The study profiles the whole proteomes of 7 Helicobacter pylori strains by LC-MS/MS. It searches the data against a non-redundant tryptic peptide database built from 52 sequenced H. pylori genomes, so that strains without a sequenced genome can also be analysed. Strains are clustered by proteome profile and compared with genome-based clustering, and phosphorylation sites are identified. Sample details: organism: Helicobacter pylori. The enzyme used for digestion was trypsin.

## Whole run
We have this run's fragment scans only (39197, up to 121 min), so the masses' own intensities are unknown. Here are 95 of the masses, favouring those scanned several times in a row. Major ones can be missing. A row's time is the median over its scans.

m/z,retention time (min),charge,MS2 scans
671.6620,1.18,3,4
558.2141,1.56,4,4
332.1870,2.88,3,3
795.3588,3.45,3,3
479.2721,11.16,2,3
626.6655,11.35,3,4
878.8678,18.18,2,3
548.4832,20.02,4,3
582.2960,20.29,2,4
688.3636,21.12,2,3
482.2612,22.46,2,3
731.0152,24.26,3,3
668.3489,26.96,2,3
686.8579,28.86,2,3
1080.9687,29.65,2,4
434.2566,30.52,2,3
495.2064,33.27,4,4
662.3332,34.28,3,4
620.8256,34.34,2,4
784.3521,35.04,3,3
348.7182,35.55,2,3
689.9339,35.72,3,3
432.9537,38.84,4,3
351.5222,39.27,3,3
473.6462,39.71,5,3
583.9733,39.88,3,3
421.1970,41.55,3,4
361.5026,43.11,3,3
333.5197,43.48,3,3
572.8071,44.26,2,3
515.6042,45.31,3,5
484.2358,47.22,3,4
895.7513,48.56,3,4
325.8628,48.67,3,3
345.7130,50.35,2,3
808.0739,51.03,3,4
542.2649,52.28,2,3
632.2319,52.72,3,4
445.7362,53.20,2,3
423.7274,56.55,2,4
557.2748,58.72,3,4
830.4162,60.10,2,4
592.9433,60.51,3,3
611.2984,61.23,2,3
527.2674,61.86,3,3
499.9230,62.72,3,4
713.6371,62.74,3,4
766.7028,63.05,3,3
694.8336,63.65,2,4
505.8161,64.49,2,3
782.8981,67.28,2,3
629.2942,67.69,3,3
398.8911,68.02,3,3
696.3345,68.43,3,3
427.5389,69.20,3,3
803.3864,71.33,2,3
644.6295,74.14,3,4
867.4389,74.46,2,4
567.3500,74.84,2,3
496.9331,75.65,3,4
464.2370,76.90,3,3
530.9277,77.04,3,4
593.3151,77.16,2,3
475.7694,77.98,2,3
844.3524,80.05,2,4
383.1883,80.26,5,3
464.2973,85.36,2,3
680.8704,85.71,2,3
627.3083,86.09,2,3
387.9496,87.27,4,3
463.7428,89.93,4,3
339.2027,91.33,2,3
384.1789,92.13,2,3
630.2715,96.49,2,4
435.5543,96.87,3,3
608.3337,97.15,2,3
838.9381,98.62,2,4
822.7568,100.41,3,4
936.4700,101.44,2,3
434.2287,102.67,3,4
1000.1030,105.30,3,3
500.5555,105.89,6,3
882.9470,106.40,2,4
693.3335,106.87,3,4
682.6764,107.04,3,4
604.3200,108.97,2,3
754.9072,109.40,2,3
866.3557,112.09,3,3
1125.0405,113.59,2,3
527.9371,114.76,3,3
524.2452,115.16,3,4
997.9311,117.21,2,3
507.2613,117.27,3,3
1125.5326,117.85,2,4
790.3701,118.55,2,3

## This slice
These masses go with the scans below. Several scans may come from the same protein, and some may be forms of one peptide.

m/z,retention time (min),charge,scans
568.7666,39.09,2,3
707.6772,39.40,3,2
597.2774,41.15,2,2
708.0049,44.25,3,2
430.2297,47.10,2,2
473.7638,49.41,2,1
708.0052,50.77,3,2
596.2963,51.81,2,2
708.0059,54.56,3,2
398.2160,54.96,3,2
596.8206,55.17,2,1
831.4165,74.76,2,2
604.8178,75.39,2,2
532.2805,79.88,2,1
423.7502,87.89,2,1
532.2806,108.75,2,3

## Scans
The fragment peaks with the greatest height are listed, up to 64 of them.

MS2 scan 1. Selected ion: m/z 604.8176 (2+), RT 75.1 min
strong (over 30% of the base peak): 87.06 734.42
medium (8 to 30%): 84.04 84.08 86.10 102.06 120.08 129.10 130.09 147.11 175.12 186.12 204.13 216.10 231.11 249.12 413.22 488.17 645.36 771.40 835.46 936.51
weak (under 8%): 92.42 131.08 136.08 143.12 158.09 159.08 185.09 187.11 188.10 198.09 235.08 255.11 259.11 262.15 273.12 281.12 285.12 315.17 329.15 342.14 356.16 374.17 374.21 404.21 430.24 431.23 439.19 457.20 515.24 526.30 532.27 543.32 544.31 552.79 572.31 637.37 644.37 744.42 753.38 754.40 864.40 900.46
Candidates, best first:
* ASNTTPYLVSR - 99%
From: Phospho-sugar mutase (BB451_06570, A0AB73QKW8)
Ion assignments: 734.42 (y6), 87.06 (N immonium), 86.10 (L/I immonium), 835.46 (y7), 175.12 (y1), 936.51 (y8), 457.20 (b5-H2O), 262.15 (y2), 131.08 (a2), 136.08 (Y immonium), 159.08 (b2), 637.37 (y5), 273.12 (b3), 356.16 (b4-H2O), 374.17 (b4), 255.11 (b3-H2O), 374.21 (int(PYL)), 158.09 (y1-NH3)

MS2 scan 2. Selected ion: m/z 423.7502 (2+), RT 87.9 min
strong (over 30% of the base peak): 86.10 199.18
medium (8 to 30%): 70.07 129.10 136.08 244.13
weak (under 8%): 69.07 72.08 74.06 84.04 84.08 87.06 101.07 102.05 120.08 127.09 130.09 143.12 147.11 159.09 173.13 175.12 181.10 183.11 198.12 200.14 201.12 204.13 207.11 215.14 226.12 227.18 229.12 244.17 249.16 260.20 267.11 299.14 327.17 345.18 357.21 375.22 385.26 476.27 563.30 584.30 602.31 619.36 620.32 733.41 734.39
Candidates, best first:
* IIGSLTKD - 75%
From: a variant or close relative of SH3 domain-containing protein (F7218_03900, A0A7K1P005), if the peptide is right
Ion assignments: 86.10 (L/I immonium), 199.18 (a2), 244.13 (y2-H2O), 84.08 (K-NH3 immonium), 620.32 (y6), 227.18 (b2), 345.18 (y3-H2O), 602.31 (y6-H2O), 733.41 (y7), 74.06 (T immonium), 476.27 (y4), 173.13 (int(SL-CO)), 215.14 (int(LT)), 201.12 (int(SL)), 183.11 (int(SL-H2O)), 563.30 (y5)

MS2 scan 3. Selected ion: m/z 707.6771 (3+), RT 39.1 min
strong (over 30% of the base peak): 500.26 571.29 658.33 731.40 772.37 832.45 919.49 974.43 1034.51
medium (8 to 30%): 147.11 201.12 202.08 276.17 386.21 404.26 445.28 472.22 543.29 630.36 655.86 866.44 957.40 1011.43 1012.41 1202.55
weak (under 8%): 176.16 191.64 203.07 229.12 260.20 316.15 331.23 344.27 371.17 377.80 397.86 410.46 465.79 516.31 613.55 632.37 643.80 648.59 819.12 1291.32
Candidates, best first:
* RTQNASNSDLDSTTNANALK - 99%
From: a variant or close relative of Sodium:calcium antiporter (RGC53_02215, A0AAW8XC22)
Ion assignments: 974.43 (b9), 571.29 (b5), 1034.51 (y10), 731.40 (y7), 919.49 (y9), 658.33 (b6), 500.26 (b4), 772.37 (b7), 832.45 (y8), 1202.55 (b11), 630.36 (y6), 202.08 (int(SN)), 957.40 (b9-NH3), 445.28 (y4), 386.21 (b3), 147.11 (y1), 201.12 (int(DL-CO)), 316.15 (int(SDL)), 203.07 (int(SD)), 516.31 (y5), 331.23 (y3), 229.12 (int(DL)), 371.17 (int(NANA)), 260.20 (y2)

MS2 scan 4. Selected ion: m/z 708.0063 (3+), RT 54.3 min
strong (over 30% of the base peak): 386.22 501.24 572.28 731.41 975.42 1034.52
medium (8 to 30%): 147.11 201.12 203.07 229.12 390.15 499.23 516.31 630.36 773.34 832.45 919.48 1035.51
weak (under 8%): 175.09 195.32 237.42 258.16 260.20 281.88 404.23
Compared with scan 3, the neutral mass is about 0.99 Da heavier. Shared peaks include that scan's y1, y2, y5, y6, y7, y8, y9 and y10. Moved by the same mass: that scan's b4 to 501.24, b5 to 572.28, b7 to 773.34, b9 to 975.42.
Candidates, best first:
* RTQN[Deamidated]ASNSDLDSTTNANALK - 90%
* RTQ[Deamidated]NASNSDLDSTTNANALK - 5%
The site of the modification is ambiguous.
From: a variant or close relative of Sodium:calcium antiporter (RGC53_02215, A0AAW8XC22)
Ion assignments (top candidate): 975.42 (b9), 731.41 (y7), 501.24 (b4), 572.28 (b5), 1034.52 (y10), 386.22 (b3), 773.34 (b7), 630.36 (y6), 147.11 (y1), 832.45 (y8), 919.48 (y9), 516.31 (y5), 203.07 (int(SD)), 201.12 (int(DL-CO)), 229.12 (int(DL)), 260.20 (y2), 258.16 (b2)

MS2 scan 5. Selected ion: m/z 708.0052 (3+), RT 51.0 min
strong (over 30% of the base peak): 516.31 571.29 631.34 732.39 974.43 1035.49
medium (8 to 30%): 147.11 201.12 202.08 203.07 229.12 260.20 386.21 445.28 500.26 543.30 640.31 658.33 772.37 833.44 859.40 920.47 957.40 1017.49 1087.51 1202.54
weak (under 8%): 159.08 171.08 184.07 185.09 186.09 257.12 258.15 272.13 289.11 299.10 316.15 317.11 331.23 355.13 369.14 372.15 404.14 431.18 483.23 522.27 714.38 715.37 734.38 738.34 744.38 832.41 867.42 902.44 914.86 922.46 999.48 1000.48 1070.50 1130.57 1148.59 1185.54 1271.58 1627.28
Same precursor as scan 4, but 3 min earlier. A modification may sit on another residue here, which would move the fragments between the two sites. Shared peaks include that scan's b2, b3, y1, y2 and y5.
Candidates, best first:
* RTQNASNSDLDSTTN[Deamidated]ANALK - 98%
From: a variant or close relative of Sodium:calcium antiporter (RGC53_02215, A0AAW8XC22)
Ion assignments: 974.43 (b9), 732.39 (y7), 631.34 (y6), 571.29 (b5), 516.31 (y5), 1035.49 (y10), 920.47 (y9), 658.33 (b6), 500.26 (b4), 772.37 (b7), 833.44 (y8), 1202.54 (b11), 957.40 (b9-NH3), 147.11 (y1), 445.28 (y4), 386.21 (b3), 1087.51 (b10), 229.12 (int(DL)), 203.07 (int(SD)), 640.31 (b6-H2O), 202.08 (int(SN)), 543.30 (a5), 859.40 (b8), 260.20 (y2), 1017.49 (y10-H2O), 201.12 (int(DL-CO)), 186.09 (int(NA)), 1148.59 (y11), 331.23 (y3), 372.15 (int(N[Deamidated]ANA)), 404.14 (int(SNSD)), 257.12 (int(ANA)), 317.11 (int(NSD)), 714.38 (y7-H2O), 316.15 (int(SDL)), 299.10 (int(NSD-H2O)), 184.07 (int(SN-H2O)), 744.38 (a7), 159.08 (int(AS)), 1130.57 (y11-H2O), 258.15 (b2), 289.11 (int(SNS)), 715.37 (y7-NH3), 483.23 (b4-NH3)

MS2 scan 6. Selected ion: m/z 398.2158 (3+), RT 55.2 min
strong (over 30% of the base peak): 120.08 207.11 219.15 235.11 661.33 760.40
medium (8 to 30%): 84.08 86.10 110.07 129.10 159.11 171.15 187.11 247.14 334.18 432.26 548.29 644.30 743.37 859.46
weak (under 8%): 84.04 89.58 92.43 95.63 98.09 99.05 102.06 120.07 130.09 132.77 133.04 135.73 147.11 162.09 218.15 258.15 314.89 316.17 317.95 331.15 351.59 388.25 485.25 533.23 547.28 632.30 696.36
Candidates, best first:
* VSFVVNDREK - 99%
From: Sodium:calcium antiporter (RGC53_02215, A0AAW8XC22)
Ion assignments: 120.08 (F immonium), 207.11 (int(SF-CO)), 760.40 (y6), 235.11 (int(SF)), 219.15 (int(FV-CO)), 661.33 (y5), 859.46 (y7), 159.11 (a2), 84.08 (K-NH3 immonium), 334.18 (b3), 187.11 (b2), 432.26 (y3), 247.14 (int(FV)), 129.10 (y1-H2O), 644.30 (y5-NH3), 743.37 (b7-H2O), 147.11 (y1), 84.04 (E-H2O immonium), 130.09 (y1-NH3), 547.28 (y4), 316.17 (b3-H2O), 485.25 (int(VNDR)), 102.06 (E immonium), 258.15 (y2-H2O)

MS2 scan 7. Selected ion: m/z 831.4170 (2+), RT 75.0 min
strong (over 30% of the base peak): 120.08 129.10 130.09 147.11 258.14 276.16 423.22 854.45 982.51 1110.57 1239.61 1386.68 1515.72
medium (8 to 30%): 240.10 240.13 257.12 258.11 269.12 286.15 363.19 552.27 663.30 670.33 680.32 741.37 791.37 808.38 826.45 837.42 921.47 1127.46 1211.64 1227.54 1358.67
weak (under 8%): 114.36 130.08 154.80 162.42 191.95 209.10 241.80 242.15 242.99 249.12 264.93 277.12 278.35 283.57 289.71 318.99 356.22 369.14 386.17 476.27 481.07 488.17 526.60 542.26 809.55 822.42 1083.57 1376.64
Candidates, best first:
* ERQQQALQQEFEK - 99%
From: Sodium:calcium antiporter (RGC53_02215, A0AAW8XC22)
Ion assignments: 147.11 (y1), 854.45 (b7), 1239.61 (b10), 423.22 (y3), 982.51 (b8), 129.10 (y1-H2O), 276.16 (y2), 130.09 (y1-NH3), 258.14 (y2-H2O), 1386.68 (b11), 1110.57 (b9), 1515.72 (b12), 120.08 (F immonium), 808.38 (y6), 741.37 (b6), 680.32 (y5), 552.27 (y4), 670.33 (b5), 826.45 (a7), 1358.67 (y11-H2O), 269.12 (b2-NH3), 663.30 (y5-NH3), 258.11 (int(QE)), 257.12 (int(QQ)), 791.37 (y6-NH3), 837.42 (b7-NH3), 921.47 (y7), 240.10 (int(QE-H2O)), 286.15 (b2), 277.12 (int(EF)), 542.26 (b4), 822.42 (precursor-H2O++), 242.15 (int(LQ)), 386.17 (int(QQE)), 249.12 (int(EF-CO))

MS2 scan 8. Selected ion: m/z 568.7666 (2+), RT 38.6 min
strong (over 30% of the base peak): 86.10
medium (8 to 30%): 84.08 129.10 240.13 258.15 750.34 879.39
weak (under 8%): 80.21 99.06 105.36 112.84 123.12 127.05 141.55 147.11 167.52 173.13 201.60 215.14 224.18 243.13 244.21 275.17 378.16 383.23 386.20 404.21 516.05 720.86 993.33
Candidates, best first:
* GSLESC[Carbamidomethyl]VEQK - 99%
From: a variant or close relative of Sodium:calcium antiporter (RGC53_02215, A0AAW8XC22)
Ion assignments: 86.10 (L/I immonium), 750.34 (y6), 240.13 (b3-H2O), 879.39 (y7), 129.10 (y1-H2O), 84.08 (K-NH3 immonium), 258.15 (b3), 215.14 (int(LE-CO)), 386.20 (y3-H2O), 404.21 (y3), 243.13 (int(LE)), 147.11 (y1), 275.17 (y2), 127.05 (b2-H2O)

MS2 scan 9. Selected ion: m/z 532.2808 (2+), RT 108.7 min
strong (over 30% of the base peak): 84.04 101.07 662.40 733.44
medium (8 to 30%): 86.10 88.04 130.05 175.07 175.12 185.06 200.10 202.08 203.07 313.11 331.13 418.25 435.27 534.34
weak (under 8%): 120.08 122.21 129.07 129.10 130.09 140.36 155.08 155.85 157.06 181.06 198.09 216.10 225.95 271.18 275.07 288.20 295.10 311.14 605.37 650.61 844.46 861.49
Candidates, best first:
* NSEAFLNLR - 99%
From: Radical SAM protein (BIZ48_05000, A0A1Q9J8S0)
Ion assignments: 662.40 (y5), 733.44 (y6), 84.04 (E-H2O immonium), 313.11 (b3-H2O), 175.12 (y1), 185.06 (b2-NH3), 202.08 (b2), 86.10 (L/I immonium), 331.13 (b3), 120.08 (F immonium), 844.46 (y7-H2O), 271.18 (y2-NH3), 288.20 (y2)

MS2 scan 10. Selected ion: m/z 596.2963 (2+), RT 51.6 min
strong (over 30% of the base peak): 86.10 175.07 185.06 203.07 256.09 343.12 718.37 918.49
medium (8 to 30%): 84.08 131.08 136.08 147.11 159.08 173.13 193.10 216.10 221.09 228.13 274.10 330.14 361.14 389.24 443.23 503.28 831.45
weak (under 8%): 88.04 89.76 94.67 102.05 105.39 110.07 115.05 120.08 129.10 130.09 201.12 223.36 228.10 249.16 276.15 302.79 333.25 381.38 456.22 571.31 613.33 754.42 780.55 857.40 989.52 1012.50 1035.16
Candidates, best first:
* DSASISQNLEK - 99%
From: SH3 domain-containing protein (F7218_03900, A0A7K1P005)
Ion assignments: 86.10 (L/I immonium), 718.37 (y6), 185.06 (b2-H2O), 256.09 (b3-H2O), 918.49 (y8), 343.12 (b4-H2O), 175.07 (a2), 203.07 (b2), 831.45 (y7), 147.11 (y1), 84.08 (K-NH3 immonium), 503.28 (y4), 443.23 (int(ISQN)), 274.10 (b3), 330.14 (int(SQN)), 131.08 (int(SA-CO)), 228.13 (int(NL)), 361.14 (b4), 216.10 (int(SQ)), 159.08 (int(SA)), 173.13 (int(SI-CO)), 389.24 (y3), 88.04 (a1), 276.15 (y2), 989.52 (y9), 129.10 (y1-H2O), 613.33 (y5-H2O), 130.09 (y1-NH3), 102.05 (E immonium), 201.12 (int(SI))

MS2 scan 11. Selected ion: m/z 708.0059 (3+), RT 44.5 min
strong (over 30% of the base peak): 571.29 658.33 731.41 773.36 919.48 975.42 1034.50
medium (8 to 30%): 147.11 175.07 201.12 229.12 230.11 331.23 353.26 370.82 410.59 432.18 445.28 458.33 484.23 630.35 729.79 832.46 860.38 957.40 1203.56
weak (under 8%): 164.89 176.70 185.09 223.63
The same precursor as scan 4, but 10 min earlier. A modification may sit on another residue here, which would move the fragments between the two sites. The peaks in common include that scan's b7, b9, y1, y6, y7, y8, y9 and y10.
Candidates, best first:
* RTQNASN[Deamidated]SDLDSTTNANALK - 98%
From: a variant or close relative of Sodium:calcium antiporter (RGC53_02215, A0AAW8XC22)
Ion assignments: 975.42 (b9), 658.33 (b6), 731.41 (y7), 773.36 (b7), 919.48 (y9), 571.29 (b5), 1034.50 (y10), 230.11 (int(TQ)), 229.12 (int(DL)), 630.35 (y6), 860.38 (b8), 201.12 (int(DL-CO)), 832.46 (y8), 147.11 (y1), 957.40 (b9-H2O), 445.28 (y4), 331.23 (y3), 185.09 (b3-NH3++)

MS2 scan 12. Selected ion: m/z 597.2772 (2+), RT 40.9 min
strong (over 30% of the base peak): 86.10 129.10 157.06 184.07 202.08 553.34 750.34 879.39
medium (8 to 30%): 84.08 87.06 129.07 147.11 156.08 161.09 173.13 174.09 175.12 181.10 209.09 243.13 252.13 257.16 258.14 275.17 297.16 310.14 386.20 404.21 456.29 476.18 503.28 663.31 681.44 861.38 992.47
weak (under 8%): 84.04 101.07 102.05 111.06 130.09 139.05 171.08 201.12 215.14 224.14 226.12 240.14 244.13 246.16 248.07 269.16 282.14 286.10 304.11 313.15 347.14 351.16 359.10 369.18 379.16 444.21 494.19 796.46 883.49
Relative to scan 8, the neutral mass is about 57.02 Da heavier. Recurring here: that scan's y1, y2, y3, y6 and y7.
Candidates, best first:
* [Carbamidomethyl]-GSLESC[Carbamidomethyl]VEQK - 70%
From: a variant or close relative of Sodium:calcium antiporter (RGC53_02215, A0AAW8XC22), if the peptide is right
Ion assignments: 86.10 (L/I immonium), 184.07 (b2-H2O), 879.39 (y7), 750.34 (y6), 129.10 (y1-H2O), 202.08 (b2), 297.16 (b3-H2O), 992.47 (y8), 173.13 (int(SL-CO)), 84.08 (K-NH3 immonium), 87.06 (a1), 275.17 (y2), 386.20 (y3-H2O), 258.14 (y2-NH3), 147.11 (y1), 663.31 (y5), 174.09 (a2), 404.21 (y3), 861.38 (y7-H2O), 503.28 (y4), 257.16 (y2-H2O), 476.18 (int(ESC[Carbamidomethyl]V)), 243.13 (int(LE)), 201.12 (int(SL)), 130.09 (y1-NH3), 102.05 (E immonium), 444.21 (b4), 248.07 (int(SC[Carbamidomethyl])), 84.04 (E-H2O immonium), 101.07 (Q immonium), 347.14 (int(SC[Carbamidomethyl]V)), 215.14 (int(LE-CO))

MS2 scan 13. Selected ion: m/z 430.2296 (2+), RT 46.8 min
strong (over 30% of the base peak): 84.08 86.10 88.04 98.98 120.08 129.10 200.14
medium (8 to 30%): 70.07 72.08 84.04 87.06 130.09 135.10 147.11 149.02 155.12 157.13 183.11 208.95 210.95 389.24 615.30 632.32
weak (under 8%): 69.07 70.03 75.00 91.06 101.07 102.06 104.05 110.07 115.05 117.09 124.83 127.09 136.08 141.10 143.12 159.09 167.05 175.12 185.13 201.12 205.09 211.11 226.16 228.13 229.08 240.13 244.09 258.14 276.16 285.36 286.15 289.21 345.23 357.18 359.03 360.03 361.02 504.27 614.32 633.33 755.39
Candidates, best first:
* NLQDLEK - 90%
From: a variant or close relative of Phospho-sugar mutase (BB451_06570, A0AB73QKW8)
Ion assignments: 86.10 (L/I immonium), 88.04 (D immonium), 200.14 (a2), 129.10 (y1-H2O), 84.08 (K-NH3 immonium), 147.11 (y1), 87.06 (a1), 130.09 (y1-NH3), 632.32 (y5), 615.30 (y5-NH3), 84.04 (E-H2O immonium), 389.24 (y3), 102.06 (E immonium), 504.27 (y4), 101.07 (Q immonium), 276.16 (y2), 228.13 (b2), 258.14 (y2-H2O), 357.18 (int(LQD)), 614.32 (y5-H2O), 211.11 (b2-NH3)

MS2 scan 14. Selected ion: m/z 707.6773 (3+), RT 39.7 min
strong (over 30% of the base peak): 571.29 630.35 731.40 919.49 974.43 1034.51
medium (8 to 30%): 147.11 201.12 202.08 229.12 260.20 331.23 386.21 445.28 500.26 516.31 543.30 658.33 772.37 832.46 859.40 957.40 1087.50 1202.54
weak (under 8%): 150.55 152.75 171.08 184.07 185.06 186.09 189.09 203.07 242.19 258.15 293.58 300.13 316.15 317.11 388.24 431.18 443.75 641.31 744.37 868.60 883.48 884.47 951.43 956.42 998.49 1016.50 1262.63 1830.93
The same precursor as scan 3. The peaks in common include scan 3's y3, y4, y5, y6, y7, y8, y9 and y10.
Candidates, best first:
* RTQNASNSDLDSTTNANALK - 99%
From: a variant or close relative of Sodium:calcium antiporter (RGC53_02215, A0AAW8XC22)
Ion assignments: 974.43 (b9), 1034.51 (y10), 731.40 (y7), 571.29 (b5), 919.49 (y9), 630.35 (y6), 658.33 (b6), 832.46 (y8), 500.26 (b4), 772.37 (b7), 957.40 (b9-NH3), 202.08 (int(SN)), 859.40 (b8), 516.31 (y5), 1202.54 (b11), 260.20 (y2), 147.11 (y1), 331.23 (y3), 445.28 (y4), 201.12 (int(DL-CO)), 1087.50 (b10), 543.30 (a5), 386.21 (b3), 229.12 (int(DL)), 956.42 (b9-H2O), 1016.50 (y10-H2O), 203.07 (int(SD)), 1262.63 (y12), 317.11 (int(NSD)), 258.15 (b2), 641.31 (b6-NH3), 186.09 (int(NA)), 184.07 (int(SN-H2O)), 185.06 (int(SD-H2O)), 431.18 (int(SDLD)), 744.37 (a7), 300.13 (int(NAN)), 242.19 (y2-H2O), 171.08 (int(ST-H2O)), 316.15 (int(SDL)), 189.09 (int(ST))

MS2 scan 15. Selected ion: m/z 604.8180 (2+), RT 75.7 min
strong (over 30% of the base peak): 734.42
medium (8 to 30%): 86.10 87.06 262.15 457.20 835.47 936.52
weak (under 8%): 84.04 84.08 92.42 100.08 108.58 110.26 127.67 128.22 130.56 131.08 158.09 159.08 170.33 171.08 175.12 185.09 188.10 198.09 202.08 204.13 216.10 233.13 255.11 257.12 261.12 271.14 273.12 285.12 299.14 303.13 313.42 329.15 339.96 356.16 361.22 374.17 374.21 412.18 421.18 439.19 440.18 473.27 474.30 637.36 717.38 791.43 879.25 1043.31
The same precursor as scan 1. Recurring here: scan 1's b3, b4, y1, y2, y5, y6, y7 and y8.
Candidates, best first:
* ASNTTPYLVSR - 99%
From: Phospho-sugar mutase (BB451_06570, A0AB73QKW8)
Ion assignments: 734.42 (y6), 87.06 (N immonium), 835.47 (y7), 262.15 (y2), 936.52 (y8), 457.20 (b5-H2O), 86.10 (L/I immonium), 216.10 (int(NT)), 175.12 (y1), 159.08 (b2), 131.08 (a2), 361.22 (y3), 285.12 (int(SNT-H2O)), 198.09 (int(NT-H2O)), 261.12 (int(PY)), 374.21 (int(PYL)), 474.30 (y4), 188.10 (int(NT-CO)), 356.16 (b4-H2O), 637.36 (y5), 202.08 (int(SN)), 374.17 (b4), 158.09 (y1-NH3), 717.38 (y6-NH3), 303.13 (int(SNT)), 255.11 (b3-H2O), 233.13 (int(PY-CO)), 273.12 (b3)

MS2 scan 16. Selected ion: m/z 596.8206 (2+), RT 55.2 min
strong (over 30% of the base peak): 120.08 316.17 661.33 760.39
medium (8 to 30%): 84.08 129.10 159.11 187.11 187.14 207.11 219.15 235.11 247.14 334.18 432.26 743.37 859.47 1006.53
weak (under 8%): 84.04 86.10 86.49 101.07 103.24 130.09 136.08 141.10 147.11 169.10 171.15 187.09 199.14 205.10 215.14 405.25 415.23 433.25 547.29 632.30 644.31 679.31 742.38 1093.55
The same neutral mass as scan 6, at another charge and at about the same time. The peaks in common include scan 6's b2, b3, y1, y3, y4, y5, y6 and y7.
Candidates, best first:
* VSFVVNDREK - 99%
From: Sodium:calcium antiporter (RGC53_02215, A0AAW8XC22)
Ion assignments: 120.08 (F immonium), 760.39 (y6), 661.33 (y5), 316.17 (b3-H2O), 859.47 (y7), 219.15 (int(FV-CO)), 334.18 (b3), 187.11 (b2), 159.11 (a2), 1006.53 (y8), 235.11 (int(SF)), 432.26 (y3), 84.08 (K-NH3 immonium), 129.10 (y1-H2O), 207.11 (int(SF-CO)), 247.14 (int(FV)), 743.37 (b7-H2O), 547.29 (y4), 1093.55 (y9), 433.25 (b4), 405.25 (a4), 147.11 (y1), 169.10 (b2-H2O), 130.09 (y1-NH3), 84.04 (E-H2O immonium), 742.38 (y6-H2O), 644.31 (y5-NH3), 171.15 (int(VV-CO)), 415.23 (b4-H2O), 199.14 (int(VV))

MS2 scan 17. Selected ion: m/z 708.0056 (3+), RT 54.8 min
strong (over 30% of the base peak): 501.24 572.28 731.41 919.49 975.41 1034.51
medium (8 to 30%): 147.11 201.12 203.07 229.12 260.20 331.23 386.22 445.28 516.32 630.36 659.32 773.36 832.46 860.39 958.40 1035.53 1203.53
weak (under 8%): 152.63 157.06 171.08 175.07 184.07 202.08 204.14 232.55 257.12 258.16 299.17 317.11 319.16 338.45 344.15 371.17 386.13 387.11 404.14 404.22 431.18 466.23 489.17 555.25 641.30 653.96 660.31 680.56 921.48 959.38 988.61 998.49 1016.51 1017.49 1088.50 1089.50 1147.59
The same precursor as scan 11, but 10 min later. A modification may sit on another residue here, which would move the fragments between the two sites. The peaks in common include that scan's y1, y3, y4, y6, y7, y8, y9 and y10.
Candidates, best first:
* RTQN[Deamidated]ASNSDLDSTTNANALK - 95%
From: a variant or close relative of Sodium:calcium antiporter (RGC53_02215, A0AAW8XC22)
Ion assignments: 975.41 (b9), 1034.51 (y10), 731.41 (y7), 572.28 (b5), 501.24 (b4), 919.49 (y9), 773.36 (b7), 832.46 (y8), 659.32 (b6), 386.22 (b3), 630.36 (y6), 445.28 (y4), 201.12 (int(DL-CO)), 147.11 (y1), 1203.53 (b11), 860.39 (b8), 203.07 (int(SD)), 958.40 (b9-NH3), 331.23 (y3), 260.20 (y2), 516.32 (y5), 229.12 (int(DL)), 641.30 (b6-H2O), 1089.50 (b10 M+1), 1017.49 (y10-NH3), 202.08 (int(SN)), 1016.51 (y10-H2O), 1147.59 (y11), 1088.50 (b10), 184.07 (int(SN-H2O)), 555.25 (b5-NH3), 344.15 (int(DLD)), 431.18 (int(SDLD)), 258.16 (b2), 371.17 (int(NANA)), 404.14 (int(SNSD)), 317.11 (int(NSD)), 299.17 (int(NAL)), 257.12 (int(ANA)), 175.07 (int(SD-CO))

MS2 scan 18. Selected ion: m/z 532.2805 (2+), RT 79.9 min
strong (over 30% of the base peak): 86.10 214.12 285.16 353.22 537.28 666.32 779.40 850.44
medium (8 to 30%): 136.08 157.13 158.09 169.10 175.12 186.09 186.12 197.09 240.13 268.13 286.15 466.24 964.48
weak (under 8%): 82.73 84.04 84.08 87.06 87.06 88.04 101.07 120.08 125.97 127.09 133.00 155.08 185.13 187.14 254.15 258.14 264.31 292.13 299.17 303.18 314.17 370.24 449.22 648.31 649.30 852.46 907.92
Candidates, best first:
* VNALEAYQR - 99%
From: Phospho-sugar mutase (BB451_06570, A0AB73QKW8)
Ion assignments: 214.12 (b2), 666.32 (y5), 850.44 (y7), 285.16 (b3), 537.28 (y4), 779.40 (y6), 86.10 (L/I immonium), 175.12 (y1), 197.09 (b2-NH3), 158.09 (y1-NH3), 964.48 (y8), 186.12 (a2), 466.24 (y3), 136.08 (Y immonium), 268.13 (b3-NH3), 157.13 (int(AL-CO)), 186.09 (int(NA)), 314.17 (int(ALE)), 87.06 (N immonium), 299.17 (int(NAL)), 648.31 (y5-H2O), 185.13 (int(AL)), 101.07 (Q immonium), 292.13 (int(YQ)), 449.22 (y3-NH3), 303.18 (y2), 84.04 (E-H2O immonium)

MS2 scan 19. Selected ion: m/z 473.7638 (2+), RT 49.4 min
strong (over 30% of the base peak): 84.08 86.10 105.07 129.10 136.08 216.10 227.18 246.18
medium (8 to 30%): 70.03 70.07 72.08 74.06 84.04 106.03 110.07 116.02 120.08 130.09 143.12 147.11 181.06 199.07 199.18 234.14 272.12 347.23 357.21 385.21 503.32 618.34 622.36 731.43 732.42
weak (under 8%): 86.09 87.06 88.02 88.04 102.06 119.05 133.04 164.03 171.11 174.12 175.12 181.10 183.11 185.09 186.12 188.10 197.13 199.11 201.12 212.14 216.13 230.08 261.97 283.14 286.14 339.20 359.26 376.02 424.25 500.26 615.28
Candidates, best first:
* SQIDGVISK - 95%
From: Uncharacterized protein (BIZ48_01295, A0A1Q9JBH7)
Ion assignments: 129.10 (y1-H2O), 86.10 (L/I immonium), 216.10 (b2), 84.08 (K-NH3 immonium), 147.11 (y1), 731.43 (y7), 72.08 (V immonium), 234.14 (y2), 618.34 (y6), 347.23 (y3), 503.32 (y5), 385.21 (int(IDGV)), 272.12 (int(DGV)), 84.04 (Q-NH3 immonium), 130.09 (y1-NH3), 199.07 (b2-NH3), 357.21 (y7-H2O++), 88.04 (D immonium), 286.14 (int(IDG)), 188.10 (a2), 216.13 (y2-H2O)

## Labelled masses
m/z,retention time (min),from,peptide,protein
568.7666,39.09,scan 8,GSLESC[Carbamidomethyl]VEQK,a variant or close relative of Sodium:calcium antiporter (A0AAW8XC22)
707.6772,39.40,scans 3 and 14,RTQNASNSDLDSTTNANALK,a variant or close relative of Sodium:calcium antiporter (A0AAW8XC22)
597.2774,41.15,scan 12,[Carbamidomethyl]-GSLESC[Carbamidomethyl]VEQK (uncertain),"a variant or close relative of Sodium:calcium antiporter (A0AAW8XC22), if the peptide is right"
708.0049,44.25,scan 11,RTQNASN[Deamidated]SDLDSTTNANALK,a variant or close relative of Sodium:calcium antiporter (A0AAW8XC22)
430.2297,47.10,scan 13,NLQDLEK,a variant or close relative of Phospho-sugar mutase (A0AB73QKW8)
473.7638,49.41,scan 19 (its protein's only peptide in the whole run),SQIDGVISK,Uncharacterized protein (A0A1Q9JBH7) (rests on one peptide)
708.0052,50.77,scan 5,RTQNASNSDLDSTTN[Deamidated]ANALK,a variant or close relative of Sodium:calcium antiporter (A0AAW8XC22)
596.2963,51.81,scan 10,DSASISQNLEK,SH3 domain-containing protein (A0A7K1P005)
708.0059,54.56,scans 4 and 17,RTQN[Deamidated]ASNSDLDSTTNANALK,a variant or close relative of Sodium:calcium antiporter (A0AAW8XC22)
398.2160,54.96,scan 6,VSFVVNDREK,Sodium:calcium antiporter (A0AAW8XC22)
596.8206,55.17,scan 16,VSFVVNDREK,Sodium:calcium antiporter (A0AAW8XC22)
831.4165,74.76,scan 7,ERQQQALQQEFEK,Sodium:calcium antiporter (A0AAW8XC22)
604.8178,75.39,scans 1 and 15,ASNTTPYLVSR,Phospho-sugar mutase (A0AB73QKW8)
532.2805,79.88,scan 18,VNALEAYQR,Phospho-sugar mutase (A0AB73QKW8)
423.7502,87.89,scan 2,IIGSLTKD (uncertain),"a variant or close relative of SH3 domain-containing protein (A0A7K1P005), if the peptide is right"
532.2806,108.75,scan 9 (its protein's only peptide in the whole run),NSEAFLNLR,Radical SAM protein (A0A1Q9J8S0) (rests on one peptide)

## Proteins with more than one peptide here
- Scans 1, 13, 15 and 18: 3 peptides of Phospho-sugar mutase (BB451_06570, A0AB73QKW8) or of its close relatives.
- Scans 3, 4, 5, 6, 7, 8, 11, 14, 16 and 17: 4 peptides of Sodium:calcium antiporter (RGC53_02215, A0AAW8XC22) or of its close relatives. Scan 12 may belong here too.